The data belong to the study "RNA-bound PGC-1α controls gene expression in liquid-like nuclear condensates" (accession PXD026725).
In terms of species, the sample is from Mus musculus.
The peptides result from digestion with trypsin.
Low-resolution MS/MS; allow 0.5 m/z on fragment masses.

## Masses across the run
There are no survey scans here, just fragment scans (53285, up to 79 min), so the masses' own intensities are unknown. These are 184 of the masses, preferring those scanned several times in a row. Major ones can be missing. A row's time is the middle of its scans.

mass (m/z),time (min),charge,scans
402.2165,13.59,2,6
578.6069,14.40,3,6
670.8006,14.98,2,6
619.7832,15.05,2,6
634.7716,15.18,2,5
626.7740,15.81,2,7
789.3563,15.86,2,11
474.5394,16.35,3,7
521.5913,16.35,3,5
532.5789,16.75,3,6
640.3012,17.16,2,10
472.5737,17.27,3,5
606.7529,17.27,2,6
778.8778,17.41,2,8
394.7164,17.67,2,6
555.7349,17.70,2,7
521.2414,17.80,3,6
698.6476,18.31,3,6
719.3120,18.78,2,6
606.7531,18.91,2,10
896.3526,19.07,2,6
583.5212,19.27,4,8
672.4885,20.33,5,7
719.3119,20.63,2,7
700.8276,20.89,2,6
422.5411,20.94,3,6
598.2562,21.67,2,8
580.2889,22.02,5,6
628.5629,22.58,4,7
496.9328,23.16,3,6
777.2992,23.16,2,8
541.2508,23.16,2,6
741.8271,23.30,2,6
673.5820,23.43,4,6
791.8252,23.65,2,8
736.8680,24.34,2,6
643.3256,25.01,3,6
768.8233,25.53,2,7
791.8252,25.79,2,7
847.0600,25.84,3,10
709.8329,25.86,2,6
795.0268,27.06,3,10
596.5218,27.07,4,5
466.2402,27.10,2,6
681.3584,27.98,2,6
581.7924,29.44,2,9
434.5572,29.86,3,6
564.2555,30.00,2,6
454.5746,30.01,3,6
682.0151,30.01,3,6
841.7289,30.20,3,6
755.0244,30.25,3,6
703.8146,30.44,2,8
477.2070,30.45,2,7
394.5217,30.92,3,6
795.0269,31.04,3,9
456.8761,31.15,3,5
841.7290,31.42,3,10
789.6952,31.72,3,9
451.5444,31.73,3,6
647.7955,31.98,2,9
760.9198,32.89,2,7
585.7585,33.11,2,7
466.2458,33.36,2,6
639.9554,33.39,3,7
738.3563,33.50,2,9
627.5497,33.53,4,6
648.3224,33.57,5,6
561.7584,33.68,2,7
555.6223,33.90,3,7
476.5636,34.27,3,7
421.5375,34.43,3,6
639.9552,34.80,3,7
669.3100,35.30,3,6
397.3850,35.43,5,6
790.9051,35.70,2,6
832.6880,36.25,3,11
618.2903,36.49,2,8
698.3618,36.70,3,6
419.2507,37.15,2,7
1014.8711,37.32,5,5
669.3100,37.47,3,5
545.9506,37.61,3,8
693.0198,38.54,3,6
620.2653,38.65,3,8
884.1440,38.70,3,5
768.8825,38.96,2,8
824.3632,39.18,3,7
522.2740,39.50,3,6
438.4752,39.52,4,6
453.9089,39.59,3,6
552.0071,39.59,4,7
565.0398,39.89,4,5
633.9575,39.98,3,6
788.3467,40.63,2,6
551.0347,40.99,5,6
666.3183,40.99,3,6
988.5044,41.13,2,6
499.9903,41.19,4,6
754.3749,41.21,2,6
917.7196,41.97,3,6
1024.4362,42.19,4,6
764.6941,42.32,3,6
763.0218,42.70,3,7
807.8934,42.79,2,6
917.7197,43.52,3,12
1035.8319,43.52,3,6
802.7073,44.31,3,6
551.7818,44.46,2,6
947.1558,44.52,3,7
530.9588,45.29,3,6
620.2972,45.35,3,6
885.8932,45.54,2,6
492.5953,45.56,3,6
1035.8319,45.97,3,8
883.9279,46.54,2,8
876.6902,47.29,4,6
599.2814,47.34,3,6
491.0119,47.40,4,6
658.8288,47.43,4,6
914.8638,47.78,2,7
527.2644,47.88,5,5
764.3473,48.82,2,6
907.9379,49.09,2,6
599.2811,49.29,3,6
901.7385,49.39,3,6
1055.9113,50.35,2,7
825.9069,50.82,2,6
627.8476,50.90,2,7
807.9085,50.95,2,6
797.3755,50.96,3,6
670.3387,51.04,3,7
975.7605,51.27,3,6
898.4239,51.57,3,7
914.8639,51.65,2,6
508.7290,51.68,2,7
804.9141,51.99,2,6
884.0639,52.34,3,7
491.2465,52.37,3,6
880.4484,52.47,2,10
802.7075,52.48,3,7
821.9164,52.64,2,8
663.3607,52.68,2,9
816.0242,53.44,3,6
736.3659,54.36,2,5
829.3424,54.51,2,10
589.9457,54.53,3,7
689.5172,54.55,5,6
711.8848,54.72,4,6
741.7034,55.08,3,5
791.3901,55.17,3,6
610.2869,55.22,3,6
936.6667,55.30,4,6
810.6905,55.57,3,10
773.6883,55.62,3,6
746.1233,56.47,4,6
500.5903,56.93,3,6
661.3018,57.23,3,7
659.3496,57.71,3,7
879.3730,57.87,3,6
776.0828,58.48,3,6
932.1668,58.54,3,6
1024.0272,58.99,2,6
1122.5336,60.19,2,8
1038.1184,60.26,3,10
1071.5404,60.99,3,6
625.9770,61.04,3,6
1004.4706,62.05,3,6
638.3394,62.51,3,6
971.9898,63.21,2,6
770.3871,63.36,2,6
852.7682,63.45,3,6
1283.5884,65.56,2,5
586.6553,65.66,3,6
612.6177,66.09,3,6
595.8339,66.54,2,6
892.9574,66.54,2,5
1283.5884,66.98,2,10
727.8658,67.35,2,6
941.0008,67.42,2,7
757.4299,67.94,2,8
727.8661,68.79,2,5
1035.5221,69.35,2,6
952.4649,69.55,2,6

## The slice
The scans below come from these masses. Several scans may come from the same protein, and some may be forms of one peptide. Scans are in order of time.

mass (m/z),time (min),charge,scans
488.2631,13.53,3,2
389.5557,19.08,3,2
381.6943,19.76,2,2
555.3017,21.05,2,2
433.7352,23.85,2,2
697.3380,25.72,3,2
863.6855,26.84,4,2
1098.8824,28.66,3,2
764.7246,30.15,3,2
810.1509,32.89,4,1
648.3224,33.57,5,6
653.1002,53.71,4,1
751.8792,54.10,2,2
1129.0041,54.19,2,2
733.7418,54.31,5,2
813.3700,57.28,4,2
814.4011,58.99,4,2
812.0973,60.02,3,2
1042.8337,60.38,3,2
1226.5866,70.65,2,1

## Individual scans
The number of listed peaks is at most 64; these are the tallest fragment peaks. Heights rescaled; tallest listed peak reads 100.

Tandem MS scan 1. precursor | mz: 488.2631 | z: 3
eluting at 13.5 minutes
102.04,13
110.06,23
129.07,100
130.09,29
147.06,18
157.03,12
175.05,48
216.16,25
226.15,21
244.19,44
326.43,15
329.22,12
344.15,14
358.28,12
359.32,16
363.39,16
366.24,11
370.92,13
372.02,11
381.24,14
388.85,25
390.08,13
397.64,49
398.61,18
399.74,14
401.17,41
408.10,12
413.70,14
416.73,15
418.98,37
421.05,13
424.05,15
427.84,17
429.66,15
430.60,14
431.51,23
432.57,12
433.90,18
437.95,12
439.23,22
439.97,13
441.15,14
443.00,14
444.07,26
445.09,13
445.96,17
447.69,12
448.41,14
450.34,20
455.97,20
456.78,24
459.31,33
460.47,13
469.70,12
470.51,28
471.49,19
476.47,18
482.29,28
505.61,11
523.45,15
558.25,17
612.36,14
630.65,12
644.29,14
What each peak is: 147.06 = y1 +K, 244.19 = y2 +P, 459.31 = y4 +SK, 558.25 = y5 +V, 523.45 = y9 2+, 388.85 = b7 2+, 129.07 = y1-H2O, 175.05 = a2, 460.47 = y4 isotope
Ranking:
1) DSSKKTEEVSKPK - almost certain
Protein: Calpastatin (Cast, P51125)

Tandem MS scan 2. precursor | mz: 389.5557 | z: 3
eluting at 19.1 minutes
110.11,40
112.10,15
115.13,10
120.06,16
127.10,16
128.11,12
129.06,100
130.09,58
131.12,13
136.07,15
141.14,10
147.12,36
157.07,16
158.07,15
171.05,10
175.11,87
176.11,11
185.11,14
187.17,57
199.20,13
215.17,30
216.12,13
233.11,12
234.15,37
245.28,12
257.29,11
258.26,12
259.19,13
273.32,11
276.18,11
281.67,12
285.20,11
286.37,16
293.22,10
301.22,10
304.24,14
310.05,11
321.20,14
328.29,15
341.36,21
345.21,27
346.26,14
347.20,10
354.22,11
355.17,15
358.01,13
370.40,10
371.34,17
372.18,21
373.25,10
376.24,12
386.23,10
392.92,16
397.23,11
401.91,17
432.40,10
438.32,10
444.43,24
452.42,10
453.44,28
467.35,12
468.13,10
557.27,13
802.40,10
What each peak is: 147.12 = y1 +K, 234.15 = y2 +S, 304.24 = b2 +RF, 245.28 = b4 2+ +KG, 467.35 = b8 2+, 276.18 = a2, 129.06 = a1 or y1-H2O, 432.40 = y8 2+ or b3, 120.06 = imm F
Ranking:
1) RFKGTETISK - almost certain
Protein: Peptidyl-prolyl cis-trans isomerase FKBP3 (Fkbp3, Q62446)

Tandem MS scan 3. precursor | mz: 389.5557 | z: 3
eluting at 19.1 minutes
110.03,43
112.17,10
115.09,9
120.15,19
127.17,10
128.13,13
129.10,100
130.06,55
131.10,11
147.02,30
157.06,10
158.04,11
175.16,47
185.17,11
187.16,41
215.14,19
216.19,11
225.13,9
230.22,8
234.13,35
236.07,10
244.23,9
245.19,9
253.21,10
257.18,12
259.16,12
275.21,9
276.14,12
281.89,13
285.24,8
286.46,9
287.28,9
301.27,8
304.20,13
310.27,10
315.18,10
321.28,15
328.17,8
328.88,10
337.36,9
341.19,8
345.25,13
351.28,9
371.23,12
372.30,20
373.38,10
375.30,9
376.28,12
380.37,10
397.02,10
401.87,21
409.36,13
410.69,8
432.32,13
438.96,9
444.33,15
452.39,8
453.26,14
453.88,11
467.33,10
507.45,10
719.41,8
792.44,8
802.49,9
The same precursor as scan 2 and at about the same time. Shared peaks include that scan's b2, b4 2+, b8 2+, y1 and y2.
What each peak is: 147.02 = y1 +K, 234.13 = y2 +S, 304.20 = b2 +RF, 245.19 = b4 2+ +KG, 719.41 = b6 +TE, 410.69 = b7 2+ +T, 467.33 = b8 2+ +I, 276.14 = a2, 129.10 = a1 or y1-H2O, 432.32 = b3 or y8 2+, 120.15 = imm F
Ranking:
1) RFKGTETISK - almost certain
Protein: Peptidyl-prolyl cis-trans isomerase FKBP3 (Fkbp3, Q62446)

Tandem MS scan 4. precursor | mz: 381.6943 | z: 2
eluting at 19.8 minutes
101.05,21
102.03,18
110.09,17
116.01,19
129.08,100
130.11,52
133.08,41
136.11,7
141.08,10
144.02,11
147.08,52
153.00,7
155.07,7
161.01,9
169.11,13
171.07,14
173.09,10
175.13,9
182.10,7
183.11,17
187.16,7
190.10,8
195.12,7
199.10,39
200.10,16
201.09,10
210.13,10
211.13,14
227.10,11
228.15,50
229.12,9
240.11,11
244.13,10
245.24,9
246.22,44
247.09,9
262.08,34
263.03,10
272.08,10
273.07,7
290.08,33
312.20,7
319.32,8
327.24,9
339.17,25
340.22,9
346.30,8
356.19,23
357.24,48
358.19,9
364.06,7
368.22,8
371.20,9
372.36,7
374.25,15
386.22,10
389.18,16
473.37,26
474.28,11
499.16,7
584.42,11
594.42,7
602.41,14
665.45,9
What each peak is: 147.08 = y1 +K, 246.22 = y2 +V, 374.25 = y4 +GA, 389.18 = b3 +DLC[Carbamidomethyl], 129.08 = y1-H2O, 228.15 = y2-H2O, 211.13 = b2-H2O, 371.20 = b3-H2O, 499.16 = b5-H2O
Ranking:
1) DLC[Carbamidomethyl]GAVK - less likely
2) [Acetyl]-MGGTQVK - less likely
Different peptides fit this precursor.

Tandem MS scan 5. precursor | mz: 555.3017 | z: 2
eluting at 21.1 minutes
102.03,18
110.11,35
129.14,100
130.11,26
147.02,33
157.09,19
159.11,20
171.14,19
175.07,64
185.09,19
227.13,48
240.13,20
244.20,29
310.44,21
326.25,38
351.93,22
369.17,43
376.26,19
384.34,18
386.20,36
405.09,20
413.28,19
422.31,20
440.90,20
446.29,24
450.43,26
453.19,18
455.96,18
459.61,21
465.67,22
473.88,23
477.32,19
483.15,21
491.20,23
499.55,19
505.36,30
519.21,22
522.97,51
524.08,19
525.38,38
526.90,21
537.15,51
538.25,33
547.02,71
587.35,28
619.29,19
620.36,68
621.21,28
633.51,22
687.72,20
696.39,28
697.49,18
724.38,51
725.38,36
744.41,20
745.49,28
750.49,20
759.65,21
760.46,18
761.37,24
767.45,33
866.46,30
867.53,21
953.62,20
What each peak is: 175.07 = y1 +R, 386.20 = y3 +PN, 620.36 = y5 +PH, 767.45 = y6 +F, 384.34 = y6 2+, 866.46 = y7 +V, 244.20 = b2 +SR, 587.35 = b5 +VFP, 724.38 = b6 +H, 157.09 = y1-H2O, 369.17 = y3-NH3, 227.13 = b2-NH3, 326.25 = b3-NH3, 696.39 = a6, 110.11 = imm H, 621.21 = y5 isotope
Ranking:
1) SRVFPHPNR - almost certain
Protein: Y-box-binding protein 3 (Ybx3, Q9JKB3)

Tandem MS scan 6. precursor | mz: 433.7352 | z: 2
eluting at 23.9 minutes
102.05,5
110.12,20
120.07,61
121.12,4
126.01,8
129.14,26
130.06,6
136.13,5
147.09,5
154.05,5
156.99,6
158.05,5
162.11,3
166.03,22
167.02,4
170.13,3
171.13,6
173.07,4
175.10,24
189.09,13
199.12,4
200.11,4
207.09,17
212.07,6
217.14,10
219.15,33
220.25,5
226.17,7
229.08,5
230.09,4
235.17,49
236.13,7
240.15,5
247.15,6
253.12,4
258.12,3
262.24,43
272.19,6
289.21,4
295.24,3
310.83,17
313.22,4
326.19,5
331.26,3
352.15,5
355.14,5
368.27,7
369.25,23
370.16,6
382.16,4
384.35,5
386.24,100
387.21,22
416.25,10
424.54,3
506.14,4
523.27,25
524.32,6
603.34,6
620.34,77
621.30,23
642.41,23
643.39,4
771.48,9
Compared with scan 5, the neutral mass is about 243.13 Da lighter. The peaks in common include scan 5's y1, y3 and y5.
What each peak is: 175.10 = y1 +R, 289.21 = y2 +N, 386.24 = y3 +P, 523.27 = y4 +H, 262.24 = y4 2+, 620.34 = y5 +P, 310.83 = y5 2+, 247.15 = b2 +VF, 272.19 = y2-NH3, 368.27 = y3-H2O, 369.25 = y3-NH3, 603.34 = y5-NH3, 229.08 = b2-H2O, 326.19 = b3-H2O, 219.15 = a2, 110.12 = imm H, 120.07 = imm F, 370.16 = y3-NH3 isotope, 387.21 = y3 isotope, 524.32 = y4 isotope, 621.30 = y5 isotope
Ranking:
1) VFPHPNR - almost certain
Protein: Y-box-binding protein 3 (Ybx3, Q9JKB3)

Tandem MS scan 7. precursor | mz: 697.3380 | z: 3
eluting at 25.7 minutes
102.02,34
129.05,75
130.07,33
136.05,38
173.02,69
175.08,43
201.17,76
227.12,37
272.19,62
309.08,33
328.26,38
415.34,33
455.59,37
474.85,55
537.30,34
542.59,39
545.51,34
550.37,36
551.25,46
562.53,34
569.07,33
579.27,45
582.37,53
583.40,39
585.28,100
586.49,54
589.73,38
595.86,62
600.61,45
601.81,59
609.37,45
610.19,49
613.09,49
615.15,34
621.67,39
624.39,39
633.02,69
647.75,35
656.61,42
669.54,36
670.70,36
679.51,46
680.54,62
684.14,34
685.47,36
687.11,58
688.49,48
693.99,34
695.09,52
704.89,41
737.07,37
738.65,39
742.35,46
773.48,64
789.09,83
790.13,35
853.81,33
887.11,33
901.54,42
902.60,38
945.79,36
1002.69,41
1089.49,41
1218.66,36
What each peak is: 175.08 = y1 +R, 585.28 = y5, 901.54 = y8 +QST, 1002.69 = y9 +T, 1089.49 = y10 +S, 545.51 = y10 2+, 1218.66 = y11 +E, 610.19 = y11 2+, 695.09 = y13 2+ +AV, 738.65 = y14 2+ +S, 789.09 = y15 2+ +T, 853.81 = y16 2+ +E, 945.79 = y18 2+ +SP, 201.17 = b2 +AE, 173.02 = a2, 773.48 = y7 or b8
Ranking:
1) AESPETSAVESTQSTPQKGR - almost certain
Protein: Sister chromatid cohesion protein PDS5 homolog B (Pds5b, Q4VA53)

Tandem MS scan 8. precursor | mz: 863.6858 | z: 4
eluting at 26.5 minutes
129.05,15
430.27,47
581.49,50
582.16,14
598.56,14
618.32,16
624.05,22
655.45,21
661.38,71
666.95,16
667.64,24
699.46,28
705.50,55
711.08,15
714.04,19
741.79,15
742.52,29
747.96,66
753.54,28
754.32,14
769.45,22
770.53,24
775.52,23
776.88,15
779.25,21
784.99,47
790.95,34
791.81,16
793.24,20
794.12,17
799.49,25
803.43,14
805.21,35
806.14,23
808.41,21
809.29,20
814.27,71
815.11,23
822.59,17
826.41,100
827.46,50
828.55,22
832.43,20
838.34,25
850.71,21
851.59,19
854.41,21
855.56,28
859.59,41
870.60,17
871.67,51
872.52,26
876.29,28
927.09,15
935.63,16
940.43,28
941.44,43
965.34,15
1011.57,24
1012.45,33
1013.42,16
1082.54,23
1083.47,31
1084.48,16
What each peak is: 430.27 = y4, 769.45 = y7 +PNQ, 826.41 = y8 +G, 941.44 = y9 +N[Deamidated], 1012.45 = y10 +A, 1083.47 = y11 +A, 714.04 = b14 2+, 871.67 = b17 2+ +AED, 581.49 = b17 3+, 935.63 = b18 2+ +K, 747.96 = b21 3+ +ENQ, 808.41 = y8-H2O, 618.32 = b6-NH3, 129.05 = a1, 814.27 = b16 2+ or b23 3+, 827.46 = y8 isotope, 1084.48 = y11 isotope
Ranking:
1) RGPARPRPAPAIGEAEDKENQQAAN[Deamidated]GPNQPSAR - highly likely
2) RGPARPRPAPAIGEAEDKEN[Deamidated]QQAANGPNQPSAR - less likely
These differ only in where the modification sits.
Protein: Y-box-binding protein 3 (Ybx3, Q9JKB3)

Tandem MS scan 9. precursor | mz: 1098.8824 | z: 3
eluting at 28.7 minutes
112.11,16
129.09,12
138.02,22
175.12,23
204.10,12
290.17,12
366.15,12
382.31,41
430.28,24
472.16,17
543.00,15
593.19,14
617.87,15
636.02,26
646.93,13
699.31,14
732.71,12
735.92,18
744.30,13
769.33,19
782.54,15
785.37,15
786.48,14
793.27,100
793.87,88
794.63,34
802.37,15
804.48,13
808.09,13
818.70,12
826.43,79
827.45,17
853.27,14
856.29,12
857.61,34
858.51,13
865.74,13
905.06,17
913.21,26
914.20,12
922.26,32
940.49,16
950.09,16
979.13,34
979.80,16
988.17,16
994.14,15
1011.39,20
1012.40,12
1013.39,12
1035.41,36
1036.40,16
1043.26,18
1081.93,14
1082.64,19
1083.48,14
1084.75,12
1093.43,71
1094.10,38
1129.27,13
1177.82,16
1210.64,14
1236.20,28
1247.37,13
Compared with scan 8, the neutral mass is about 157.09 Da lighter. The peaks in common include that scan's y4, y7 and y8.
What each peak is: 175.12 = y1 +R, 430.28 = y4 +PSA, 769.33 = y7 +PNQ, 826.43 = y8 +G, 940.49 = y9 +N, 1011.39 = y10 +A, 1082.64 = y11 +A, 1210.64 = y12 +Q, 382.31 = b4, 1084.75 = b11, 543.00 = b11 2+, 636.02 = b13 2+ +GE, 735.92 = b15 2+ +AE, 793.87 = b16 2+ +D, 857.61 = b17 2+ +K, 922.26 = b18 2+ +E, 979.13 = b19 2+ +N, 1043.26 = b20 2+ +Q, 827.45 = y8 isotope, 1012.40 = y10 isotope, 1083.48 = y11 isotope
Ranking:
1) GPARPRPAPAIGEAEDKENQQAANGPNQPSAR - almost certain
Protein: Y-box-binding protein 3 (Ybx3, Q9JKB3)

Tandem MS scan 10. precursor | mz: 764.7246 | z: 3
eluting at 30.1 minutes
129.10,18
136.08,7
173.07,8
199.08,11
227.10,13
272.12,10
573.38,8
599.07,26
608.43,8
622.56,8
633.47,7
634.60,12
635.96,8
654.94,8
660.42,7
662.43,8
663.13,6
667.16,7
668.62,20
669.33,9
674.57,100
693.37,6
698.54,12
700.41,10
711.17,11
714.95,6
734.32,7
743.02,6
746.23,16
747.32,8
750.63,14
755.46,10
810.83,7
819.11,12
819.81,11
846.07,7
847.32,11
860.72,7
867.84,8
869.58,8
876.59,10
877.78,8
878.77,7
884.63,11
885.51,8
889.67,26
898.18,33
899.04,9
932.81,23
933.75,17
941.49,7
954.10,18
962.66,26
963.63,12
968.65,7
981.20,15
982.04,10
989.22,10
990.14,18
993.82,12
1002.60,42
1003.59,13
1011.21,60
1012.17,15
What each peak is: 634.60 = y10 2+, 698.54 = y11 2+ +Q, 819.11 = y13 2+ +QL, 869.58 = y14 2+ +T, 898.18 = y15 2+ +G, 962.66 = y16 2+ +E, 173.07 = b2 +DG, 932.81 = b17 2+, 622.56 = b17 3+, 573.38 = y4-H2O, 608.43 = b12-H2O 2+, 272.12 = y2 or b3, 599.07 = y9 2+ or y15 3+, 674.57 = y17 3+ or b18 3+, 1011.21 = y17 2+ or b18 2+, 136.08 = imm Y
Ranking:
1) DGVPEGTQLQAHRNPTYRPR - almost certain
Protein: Y-box-binding protein 3 (Ybx3, Q9JKB3)

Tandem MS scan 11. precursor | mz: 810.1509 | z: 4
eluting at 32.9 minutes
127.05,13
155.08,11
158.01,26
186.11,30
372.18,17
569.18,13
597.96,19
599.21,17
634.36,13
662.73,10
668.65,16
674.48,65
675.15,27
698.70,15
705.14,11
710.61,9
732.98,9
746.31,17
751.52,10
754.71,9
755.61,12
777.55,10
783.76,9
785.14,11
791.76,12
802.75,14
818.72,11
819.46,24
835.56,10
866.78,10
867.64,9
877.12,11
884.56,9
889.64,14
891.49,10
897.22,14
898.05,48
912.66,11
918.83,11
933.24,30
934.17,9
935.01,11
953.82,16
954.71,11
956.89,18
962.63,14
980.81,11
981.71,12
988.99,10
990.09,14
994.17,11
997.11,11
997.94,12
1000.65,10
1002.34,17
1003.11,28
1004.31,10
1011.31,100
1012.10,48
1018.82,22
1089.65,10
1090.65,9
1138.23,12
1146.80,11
Against scan 10, this peptide measures about 945.42 Da heavier. Shared peaks include scan 10's y10 2+, y15 2+ and y16 2+.
What each peak is: 634.36 = y10 2+, 898.05 = y15 2+, 962.63 = y16 2+ +E, 1011.31 = y17 2+ +P, 674.48 = y17 3+, 1146.80 = y20 2+ +DGV, 186.11 = b2 +NA, 372.18 = b4 +GE, 158.01 = a2 or y1-NH3
Ranking:
1) NAGEIGEM[Oxidation]KDGVPEGTQLQAHRNPTYRPR - almost certain
Protein: a variant or close relative of Y-box-binding protein 3 (Ybx3, Q9JKB3)

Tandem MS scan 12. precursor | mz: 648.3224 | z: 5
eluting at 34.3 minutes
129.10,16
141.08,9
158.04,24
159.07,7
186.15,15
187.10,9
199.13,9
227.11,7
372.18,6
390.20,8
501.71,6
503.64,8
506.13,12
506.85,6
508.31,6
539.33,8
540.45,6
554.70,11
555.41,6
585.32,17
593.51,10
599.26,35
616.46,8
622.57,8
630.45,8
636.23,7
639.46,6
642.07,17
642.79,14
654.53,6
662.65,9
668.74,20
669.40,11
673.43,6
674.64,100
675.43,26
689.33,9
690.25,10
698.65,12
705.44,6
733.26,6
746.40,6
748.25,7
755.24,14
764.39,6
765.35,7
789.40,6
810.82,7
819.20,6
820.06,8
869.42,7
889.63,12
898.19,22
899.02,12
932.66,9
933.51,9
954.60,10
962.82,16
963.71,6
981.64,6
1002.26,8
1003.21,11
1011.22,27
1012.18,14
Same neutral mass as scan 11, at another charge. The peaks in common include scan 11's b2, b4, y15 2+, y16 2+, y17 2+ and y17 3+.
What each peak is: 789.40 = y6, 698.65 = y11 2+, 755.24 = y12 2+ +L, 869.42 = y14 2+ +TQ, 898.19 = y15 2+ +G, 599.26 = y15 3+, 962.82 = y16 2+ +E, 642.07 = y16 3+, 1011.22 = y17 2+ +P, 674.64 = y17 3+, 186.15 = b2 +NA, 372.18 = b4 +GE, 1002.26 = y17-H2O 2+, 158.04 = a2 or y1-NH3
Ranking:
1) NAGEIGEM[Oxidation]KDGVPEGTQLQAHRNPTYRPR - highly likely
Protein: a variant or close relative of Y-box-binding protein 3 (Ybx3, Q9JKB3)

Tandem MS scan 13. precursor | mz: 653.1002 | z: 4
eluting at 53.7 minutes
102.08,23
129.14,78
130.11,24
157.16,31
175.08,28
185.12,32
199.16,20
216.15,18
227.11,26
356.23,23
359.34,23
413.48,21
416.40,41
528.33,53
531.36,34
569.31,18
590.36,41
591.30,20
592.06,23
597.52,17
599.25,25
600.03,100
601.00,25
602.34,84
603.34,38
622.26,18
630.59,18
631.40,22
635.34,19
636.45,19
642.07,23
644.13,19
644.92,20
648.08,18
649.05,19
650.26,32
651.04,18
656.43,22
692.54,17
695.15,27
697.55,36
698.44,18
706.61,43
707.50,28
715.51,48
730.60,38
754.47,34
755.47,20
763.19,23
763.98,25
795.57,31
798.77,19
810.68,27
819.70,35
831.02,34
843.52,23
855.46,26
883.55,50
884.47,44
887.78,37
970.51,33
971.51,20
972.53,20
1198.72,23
What each peak is: 590.36 = y5, 1198.72 = y10, 599.25 = b11 2+, 650.26 = b12 2+ +T, 706.61 = b13 2+ +L, 129.14 = y1-H2O, 697.55 = b13-H2O 2+, 656.43 = y11 2+ or a6, 591.30 = y5 isotope
Ranking:
1) [Acetyl]-AQTVQNVTLSLTLPITC[Carbamidomethyl]HIC[Carbamidomethyl]LGK - highly likely
Protein: ORC ubiquitin ligase 1 (Obi1, Q8K2Y0)

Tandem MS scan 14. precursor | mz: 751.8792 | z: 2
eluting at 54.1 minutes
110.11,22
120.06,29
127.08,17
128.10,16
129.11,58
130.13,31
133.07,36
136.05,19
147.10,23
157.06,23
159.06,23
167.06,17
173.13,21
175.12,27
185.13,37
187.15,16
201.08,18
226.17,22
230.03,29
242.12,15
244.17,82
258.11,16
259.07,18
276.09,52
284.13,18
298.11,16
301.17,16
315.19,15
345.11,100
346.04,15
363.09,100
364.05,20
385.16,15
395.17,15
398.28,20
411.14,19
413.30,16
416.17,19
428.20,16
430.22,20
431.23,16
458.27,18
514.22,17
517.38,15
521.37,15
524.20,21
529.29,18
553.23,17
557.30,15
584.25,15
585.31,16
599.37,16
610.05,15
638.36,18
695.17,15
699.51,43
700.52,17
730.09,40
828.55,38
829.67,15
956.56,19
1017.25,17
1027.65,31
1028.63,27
What each peak is: 147.10 = y1 +K, 244.17 = y2 +P, 416.17 = y4 +AT, 529.29 = y5 +L, 699.51 = y7 +GL, 828.55 = y8 +E, 956.56 = y9 +Q, 1027.65 = y10 +A, 276.09 = b2 +C[Carbamidomethyl]D, 363.09 = b3 +S, 129.11 = y1-H2O, 226.17 = y2-H2O, 398.28 = y4-H2O, 258.11 = b2-H2O, 458.27 = b4-H2O, 133.07 = a1, 345.11 = b3-H2O or y3, 364.05 = b3 isotope, 700.52 = y7 isotope, 829.67 = y8 isotope
Ranking:
1) C[Carbamidomethyl]DSLAQEGLLATPK - almost certain
Protein: Chromosome alignment-maintaining phosphoprotein 1 (Champ1, Q8K327)

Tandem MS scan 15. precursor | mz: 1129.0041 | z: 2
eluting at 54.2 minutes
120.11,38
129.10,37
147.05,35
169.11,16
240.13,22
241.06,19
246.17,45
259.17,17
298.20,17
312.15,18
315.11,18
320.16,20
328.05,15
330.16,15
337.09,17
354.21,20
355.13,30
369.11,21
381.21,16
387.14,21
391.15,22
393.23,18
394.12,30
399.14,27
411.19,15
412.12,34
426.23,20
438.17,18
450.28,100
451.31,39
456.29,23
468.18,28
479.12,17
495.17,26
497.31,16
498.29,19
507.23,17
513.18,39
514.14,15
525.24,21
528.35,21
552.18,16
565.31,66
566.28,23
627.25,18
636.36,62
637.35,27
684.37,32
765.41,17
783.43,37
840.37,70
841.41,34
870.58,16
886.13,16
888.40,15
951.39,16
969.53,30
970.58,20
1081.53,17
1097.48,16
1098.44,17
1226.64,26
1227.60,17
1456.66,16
What each peak is: 147.05 = y1 +K, 246.17 = y2 +V, 393.23 = y3 +F, 450.28 = y4 +G, 565.31 = y5 +D, 636.36 = y6 +A, 783.43 = y7 +F, 840.37 = y8 +G, 969.53 = y9 +E, 1097.48 = y10 +Q, 1226.64 = y11 +E, 1456.66 = y13 +TE, 259.17 = b4, 129.10 = y1-H2O, 765.41 = y7-H2O, 951.39 = y9-H2O, 298.20 = b5-H2O, 355.13 = b6-H2O, 412.12 = b7-H2O, 513.18 = b8-H2O, 627.25 = b10-H2O, 684.37 = b11-H2O, 120.11 = imm F, 451.31 = y4 isotope, 514.14 = b8-H2O isotope, 566.28 = y5 isotope, 637.35 = y6 isotope, 841.41 = y8 isotope, 970.58 = y9 isotope, 1227.60 = y11 isotope
Ranking:
1) GGGSGGGTGGGVTEEQEGFADGFVK - almost certain
Protein: Transcription factor JunB (Junb, P09450)

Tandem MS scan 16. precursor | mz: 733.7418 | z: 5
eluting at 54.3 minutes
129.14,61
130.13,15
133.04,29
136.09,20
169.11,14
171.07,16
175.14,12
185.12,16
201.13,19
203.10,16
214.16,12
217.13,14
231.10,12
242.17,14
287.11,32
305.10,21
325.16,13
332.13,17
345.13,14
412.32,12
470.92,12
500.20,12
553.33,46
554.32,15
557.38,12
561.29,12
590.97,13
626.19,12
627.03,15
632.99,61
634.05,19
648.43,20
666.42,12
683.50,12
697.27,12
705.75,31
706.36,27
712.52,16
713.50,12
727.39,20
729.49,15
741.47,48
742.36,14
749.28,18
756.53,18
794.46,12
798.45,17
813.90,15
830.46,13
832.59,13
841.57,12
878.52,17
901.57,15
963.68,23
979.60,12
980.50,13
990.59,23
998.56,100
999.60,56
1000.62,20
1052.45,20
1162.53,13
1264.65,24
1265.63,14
What each peak is: 561.29 = y5, 648.43 = y6 +S, 749.28 = y7 +T, 878.52 = y8 +E, 979.60 = y9 +T, 1264.65 = y12 +PST, 632.99 = y12 2+, 756.53 = y14 2+ +SC[Carbamidomethyl], 813.90 = y15 2+ +D, 231.10 = b2 +TE, 705.75 = b12 2+, 741.47 = b13 2+ +A, 841.57 = b15 2+ +LS, 963.68 = b17 2+ +ED, 129.14 = y1-H2O, 201.13 = y2-NH3, 553.33 = b5-H2O, 203.10 = a2, 1265.63 = y12 isotope
Ranking:
1) TEKPDQDRDPIDALSEDLDSC[Carbamidomethyl]PSTTETSKNTAK - highly likely
Protein: Calpastatin (Cast, P51125)

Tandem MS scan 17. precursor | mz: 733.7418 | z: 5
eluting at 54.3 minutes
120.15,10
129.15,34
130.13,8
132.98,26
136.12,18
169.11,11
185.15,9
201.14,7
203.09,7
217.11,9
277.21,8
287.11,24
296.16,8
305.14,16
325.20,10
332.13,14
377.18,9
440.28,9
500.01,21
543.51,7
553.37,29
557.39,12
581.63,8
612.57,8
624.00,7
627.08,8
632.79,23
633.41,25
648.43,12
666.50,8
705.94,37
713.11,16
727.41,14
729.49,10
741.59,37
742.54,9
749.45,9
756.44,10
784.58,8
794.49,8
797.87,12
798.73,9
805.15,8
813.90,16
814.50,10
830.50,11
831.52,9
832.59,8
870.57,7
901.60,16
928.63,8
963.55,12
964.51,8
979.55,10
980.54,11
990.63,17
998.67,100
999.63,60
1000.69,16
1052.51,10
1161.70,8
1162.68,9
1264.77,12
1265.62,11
The same precursor as scan 16 and at about the same time. The peaks in common include that scan's b13 2+, b17 2+, y6, y7, y9, y12, y14 2+ and y15 2+.
What each peak is: 648.43 = y6, 749.45 = y7 +T, 979.55 = y9 +TE, 1264.77 = y12 +PST, 756.44 = y14 2+ +SC[Carbamidomethyl], 813.90 = y15 2+ +D, 870.57 = y16 2+ +L, 814.50 = b7, 705.94 = b12 2+, 741.59 = b13 2+ +A, 797.87 = b14 2+ +L, 963.55 = b17 2+ +SED, 129.15 = y1-H2O, 201.14 = y2-NH3, 553.37 = b5-H2O, 277.21 = b5-H2O 2+, 203.09 = a2, 1265.62 = y12 isotope
Ranking:
1) TEKPDQDRDPIDALSEDLDSC[Carbamidomethyl]PSTTETSKNTAK - highly likely
Protein: Calpastatin (Cast, P51125)

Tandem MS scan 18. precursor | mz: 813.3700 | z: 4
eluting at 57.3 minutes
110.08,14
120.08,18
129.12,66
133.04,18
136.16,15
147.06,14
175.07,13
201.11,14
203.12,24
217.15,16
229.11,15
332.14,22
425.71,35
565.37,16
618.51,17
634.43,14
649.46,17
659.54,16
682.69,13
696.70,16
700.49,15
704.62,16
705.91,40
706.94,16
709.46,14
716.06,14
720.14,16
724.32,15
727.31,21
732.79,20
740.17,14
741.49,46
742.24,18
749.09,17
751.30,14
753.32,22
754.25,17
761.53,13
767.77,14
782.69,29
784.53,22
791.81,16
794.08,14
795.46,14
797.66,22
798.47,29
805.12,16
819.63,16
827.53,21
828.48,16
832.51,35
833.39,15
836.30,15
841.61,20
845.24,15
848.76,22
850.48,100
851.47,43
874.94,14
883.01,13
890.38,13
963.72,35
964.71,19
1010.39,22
Compared with scan 16, the neutral mass is about 414.22 Da lighter. Recurring here: scan 16's b12 2+, b13 2+, b15 2+ and b17 2+. Shifted by that mass, divided by the ion's charge: scan 16's y5 to 147.06 (y1 here), y9 to 565.37 (y5 here), y12 to 850.48 (y8 here), y12 2+ to 425.71 (y8 2+ here).
What each peak is: 147.06 = y1 +K, 565.37 = y5, 753.32 = y7 +ST, 850.48 = y8 +P, 425.71 = y8 2+, 1010.39 = y9 +C[Carbamidomethyl], 705.91 = b12 2+, 741.49 = b13 2+ +A, 841.61 = b15 2+ +LS, 963.72 = b17 2+ +ED, 129.12 = y1-H2O, 203.12 = a2, 851.47 = y8 isotope
Ranking:
1) TEKPDQDRDPIDALSEDLDSC[Carbamidomethyl]PSTTETSK - highly likely
Protein: Calpastatin (Cast, P51125)

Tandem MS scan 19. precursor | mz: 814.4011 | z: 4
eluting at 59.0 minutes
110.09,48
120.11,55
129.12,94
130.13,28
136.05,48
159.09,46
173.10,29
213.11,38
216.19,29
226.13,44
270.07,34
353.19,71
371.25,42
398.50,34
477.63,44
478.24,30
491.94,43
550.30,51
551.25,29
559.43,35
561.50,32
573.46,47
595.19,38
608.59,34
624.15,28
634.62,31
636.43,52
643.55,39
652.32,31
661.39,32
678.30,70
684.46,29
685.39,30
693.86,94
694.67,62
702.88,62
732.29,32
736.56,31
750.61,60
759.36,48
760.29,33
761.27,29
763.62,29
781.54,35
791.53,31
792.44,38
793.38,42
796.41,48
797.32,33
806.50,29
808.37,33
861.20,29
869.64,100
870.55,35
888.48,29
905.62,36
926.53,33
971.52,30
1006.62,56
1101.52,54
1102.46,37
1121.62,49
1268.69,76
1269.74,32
What each peak is: 550.30 = y5, 678.30 = y6 +Q, 791.53 = y7 +I, 905.62 = y8 +N, 1006.62 = y9 +T, 1121.62 = y10 +D, 561.50 = y10 2+, 1268.69 = y11 +F, 684.46 = y12 2+ +V, 763.62 = y14 2+ +GT, 869.64 = y16 2+ +PD, 636.43 = b6, 796.41 = b7 +C[Carbamidomethyl], 491.94 = b8 2+ +W, 573.46 = b9 2+ +Y, 652.32 = b11 2+ +TG, 702.88 = b12 2+ +T, 759.36 = b13 2+ +L, 808.37 = b14 2+ +P, 129.12 = y1-H2O, 216.19 = y4-H2O 2+, 888.48 = y8-NH3, 861.20 = y16-NH3 2+, 624.15 = b10 2+ or b17-H2O 3+, 110.09 = imm H, 120.11 = imm F, 136.05 = imm Y, 159.09 = imm W, 1269.74 = y11 isotope
Ranking:
1) KGDVVHC[Carbamidomethyl]WYTGTLPDGTVFDTNIQTSSKK - almost certain
Protein: Peptidyl-prolyl cis-trans isomerase FKBP3 (Fkbp3, Q62446)

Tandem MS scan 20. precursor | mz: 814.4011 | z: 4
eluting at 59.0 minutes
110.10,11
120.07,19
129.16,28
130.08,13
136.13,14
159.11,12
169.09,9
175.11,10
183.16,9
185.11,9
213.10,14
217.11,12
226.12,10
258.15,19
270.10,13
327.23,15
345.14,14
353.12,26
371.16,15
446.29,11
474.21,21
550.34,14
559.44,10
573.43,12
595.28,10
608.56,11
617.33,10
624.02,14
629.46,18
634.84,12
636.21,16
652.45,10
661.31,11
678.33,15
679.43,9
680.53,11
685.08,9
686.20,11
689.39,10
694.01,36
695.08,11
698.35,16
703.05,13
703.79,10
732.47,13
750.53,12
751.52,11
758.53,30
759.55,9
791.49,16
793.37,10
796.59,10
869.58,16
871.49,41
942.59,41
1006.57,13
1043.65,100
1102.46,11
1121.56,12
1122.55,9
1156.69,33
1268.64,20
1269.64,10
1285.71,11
Same precursor as scan 19 and at about the same time. Recurring here: scan 19's b12 2+, y5, y6, y7, y9, y10, y11 and y16 2+.
What each peak is: 550.34 = y5, 678.33 = y6 +Q, 791.49 = y7 +I, 1006.57 = y9 +TN, 1121.56 = y10 +D, 1268.64 = y11 +F, 634.84 = y11 2+, 869.58 = y16 2+, 758.53 = y21 3+, 636.21 = b6, 573.43 = b9 2+ +C[Carbamidomethyl]WY, 652.45 = b11 2+ +TG, 703.05 = b12 2+ +T, 258.15 = y2-NH3, 661.31 = y6-NH3, 169.09 = b2-NH3, 694.01 = b12-H2O 2+, 110.10 = imm H, 120.07 = imm F, 136.13 = imm Y, 159.11 = imm W, 1122.55 = y10 isotope, 1269.64 = y11 isotope
Ranking:
1) KGDVVHC[Carbamidomethyl]WYTGTLPDGTVFDTNIQTSSKK - almost certain
Protein: Peptidyl-prolyl cis-trans isomerase FKBP3 (Fkbp3, Q62446)

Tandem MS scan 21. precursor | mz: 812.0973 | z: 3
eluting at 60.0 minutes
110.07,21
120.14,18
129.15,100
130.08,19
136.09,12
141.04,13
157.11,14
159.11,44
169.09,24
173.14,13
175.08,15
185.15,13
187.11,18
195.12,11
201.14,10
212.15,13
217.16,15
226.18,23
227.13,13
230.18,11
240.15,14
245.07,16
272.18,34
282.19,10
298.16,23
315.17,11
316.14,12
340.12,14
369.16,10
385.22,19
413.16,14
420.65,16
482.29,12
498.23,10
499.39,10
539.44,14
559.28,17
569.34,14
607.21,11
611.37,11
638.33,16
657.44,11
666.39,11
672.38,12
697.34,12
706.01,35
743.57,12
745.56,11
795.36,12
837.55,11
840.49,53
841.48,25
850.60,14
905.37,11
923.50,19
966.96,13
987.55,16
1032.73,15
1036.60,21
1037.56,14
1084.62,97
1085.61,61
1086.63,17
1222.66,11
What each peak is: 175.08 = y1 +R, 272.18 = y2 +P, 201.14 = y3 2+ +E, 559.28 = y5 +AS, 672.38 = y6 +I, 743.57 = y7 +A, 840.49 = y8 +P, 987.55 = y9 +F, 1084.62 = y10 +P, 607.21 = y11 2+ +K, 226.18 = b2 +KP, 697.34 = b7, 923.50 = b9 +PE, 1036.60 = b10 +L, 1222.66 = b11 +W, 837.55 = b15-H2O 2+, 157.11 = y1-H2O or b3 2+, 120.14 = imm F, 159.11 = imm W, 841.48 = y8 isotope, 1037.56 = b10 isotope, 1085.61 = y10 isotope
Ranking:
1) KPSPAESPELWKPFPAIASEPR - almost certain
Protein: Chromosome alignment-maintaining phosphoprotein 1 (Champ1, Q8K327)

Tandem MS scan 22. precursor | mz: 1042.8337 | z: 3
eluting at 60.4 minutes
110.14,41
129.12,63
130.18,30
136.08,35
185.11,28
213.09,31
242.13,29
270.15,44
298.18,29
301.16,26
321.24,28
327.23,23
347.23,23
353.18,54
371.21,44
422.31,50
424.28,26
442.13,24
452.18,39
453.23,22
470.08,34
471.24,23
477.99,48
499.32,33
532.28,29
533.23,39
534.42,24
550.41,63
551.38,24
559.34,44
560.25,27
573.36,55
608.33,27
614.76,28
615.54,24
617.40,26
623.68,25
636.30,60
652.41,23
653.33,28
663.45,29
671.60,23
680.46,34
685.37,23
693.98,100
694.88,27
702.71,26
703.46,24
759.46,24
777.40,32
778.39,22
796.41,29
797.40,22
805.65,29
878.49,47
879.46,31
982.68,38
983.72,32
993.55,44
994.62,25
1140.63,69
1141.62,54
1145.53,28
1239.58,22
Relative to scan 19, this peptide measures about 128.10 Da lighter. Shared peaks include that scan's b6, b7, b9 2+ and b11 2+. Shifted by that mass: that scan's y5 to 422.31 (y4 here), y6 to 550.41 (y5 here), y7 to 663.45 (y6 here), y8 to 777.40 (y7 here), y9 to 878.49 (y8 here).
What each peak is: 321.24 = y3 +SSK, 422.31 = y4 +T, 550.41 = y5 +Q, 663.45 = y6 +I, 777.40 = y7 +N, 878.49 = y8 +T, 993.55 = y9 +D, 1140.63 = y10 +F, 1239.58 = y11 +V, 805.65 = y15 2+, 301.16 = b3 +KGD, 499.32 = b5 +VV, 636.30 = b6 +H, 796.41 = b7 +C[Carbamidomethyl], 1145.53 = b9 +WY, 573.36 = b9 2+, 652.41 = b11 2+ +TG, 129.12 = y1-H2O, 532.28 = y5-H2O, 759.46 = y7-H2O or b13 2+, 110.14 = imm H, 136.08 = imm Y, 551.38 = y5 isotope, 879.46 = y8 isotope, 994.62 = y9 isotope, 1141.62 = y10 isotope
Ranking:
1) KGDVVHC[Carbamidomethyl]WYTGTLPDGTVFDTNIQTSSK - almost certain
Protein: Peptidyl-prolyl cis-trans isomerase FKBP3 (Fkbp3, Q62446)

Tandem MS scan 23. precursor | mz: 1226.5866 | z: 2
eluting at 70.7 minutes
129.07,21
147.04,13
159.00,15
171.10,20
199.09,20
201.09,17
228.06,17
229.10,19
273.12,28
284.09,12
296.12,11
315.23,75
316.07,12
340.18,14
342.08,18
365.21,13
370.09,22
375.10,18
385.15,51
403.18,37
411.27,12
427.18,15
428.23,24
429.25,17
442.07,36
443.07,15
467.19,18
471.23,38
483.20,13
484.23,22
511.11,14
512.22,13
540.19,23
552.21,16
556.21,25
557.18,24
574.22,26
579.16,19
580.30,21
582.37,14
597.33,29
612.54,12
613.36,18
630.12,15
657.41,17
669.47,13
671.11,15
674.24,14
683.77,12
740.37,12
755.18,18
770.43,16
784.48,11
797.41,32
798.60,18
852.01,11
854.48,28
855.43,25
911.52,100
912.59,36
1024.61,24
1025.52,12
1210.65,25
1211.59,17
What each peak is: none
Ranking: none found

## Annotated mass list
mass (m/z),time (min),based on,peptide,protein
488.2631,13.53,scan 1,DSSKKTEEVSKPK,Cast
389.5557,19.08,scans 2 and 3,RFKGTETISK,Fkbp3
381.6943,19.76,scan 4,DLC[Carbamidomethyl]GAVK (only a guess),-
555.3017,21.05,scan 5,SRVFPHPNR,Ybx3
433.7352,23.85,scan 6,VFPHPNR,Ybx3
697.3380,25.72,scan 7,AESPETSAVESTQSTPQKGR,Pds5b
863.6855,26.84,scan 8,RGPARPRPAPAIGEAEDKENQQAAN[Deamidated]GPNQPSAR (site uncertain),Ybx3
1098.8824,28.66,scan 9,GPARPRPAPAIGEAEDKENQQAANGPNQPSAR,Ybx3
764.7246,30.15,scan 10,DGVPEGTQLQAHRNPTYRPR,Ybx3
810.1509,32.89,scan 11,NAGEIGEM[Oxidation]KDGVPEGTQLQAHRNPTYRPR,a variant or close relative of Ybx3
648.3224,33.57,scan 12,NAGEIGEM[Oxidation]KDGVPEGTQLQAHRNPTYRPR,a variant or close relative of Ybx3
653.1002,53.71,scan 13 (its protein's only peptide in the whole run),[Acetyl]-AQTVQNVTLSLTLPITC[Carbamidomethyl]HIC[Carbamidomethyl]LGK,Obi1 (rests on one peptide)
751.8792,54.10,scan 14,C[Carbamidomethyl]DSLAQEGLLATPK,Champ1
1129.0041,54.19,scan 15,GGGSGGGTGGGVTEEQEGFADGFVK,Junb
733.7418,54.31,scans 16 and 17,TEKPDQDRDPIDALSEDLDSC[Carbamidomethyl]PSTTETSKNTAK,Cast
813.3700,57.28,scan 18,TEKPDQDRDPIDALSEDLDSC[Carbamidomethyl]PSTTETSK,Cast
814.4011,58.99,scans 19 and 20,KGDVVHC[Carbamidomethyl]WYTGTLPDGTVFDTNIQTSSKK,Fkbp3
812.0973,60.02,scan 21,KPSPAESPELWKPFPAIASEPR,Champ1
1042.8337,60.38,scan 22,KGDVVHC[Carbamidomethyl]WYTGTLPDGTVFDTNIQTSSK,Fkbp3
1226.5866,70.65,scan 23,not assigned,-

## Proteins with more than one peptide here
- Scans 1, 16, 17 and 18: 3 peptides of Calpastatin (Cast, P51125). These scans cover residues 716-748 and 768-780 of its 788 residues.
- Scans 2, 3, 19, 20 and 22: 3 peptides of Peptidyl-prolyl cis-trans isomerase FKBP3 (Fkbp3, Q62446). These scans cover residues 71-80 and 127-155 of its 224 residues.
- Scans 5, 6, 8, 9, 10, 11 and 12: 6 peptides of Y-box-binding protein 3 (Ybx3, Q9JKB3) or of its close relatives.
- Scans 14 and 21: 2 peptides of Chromosome alignment-maintaining phosphoprotein 1 (Champ1, Q8K327). These scans cover residues 270-291 and 582-595 of its 802 residues.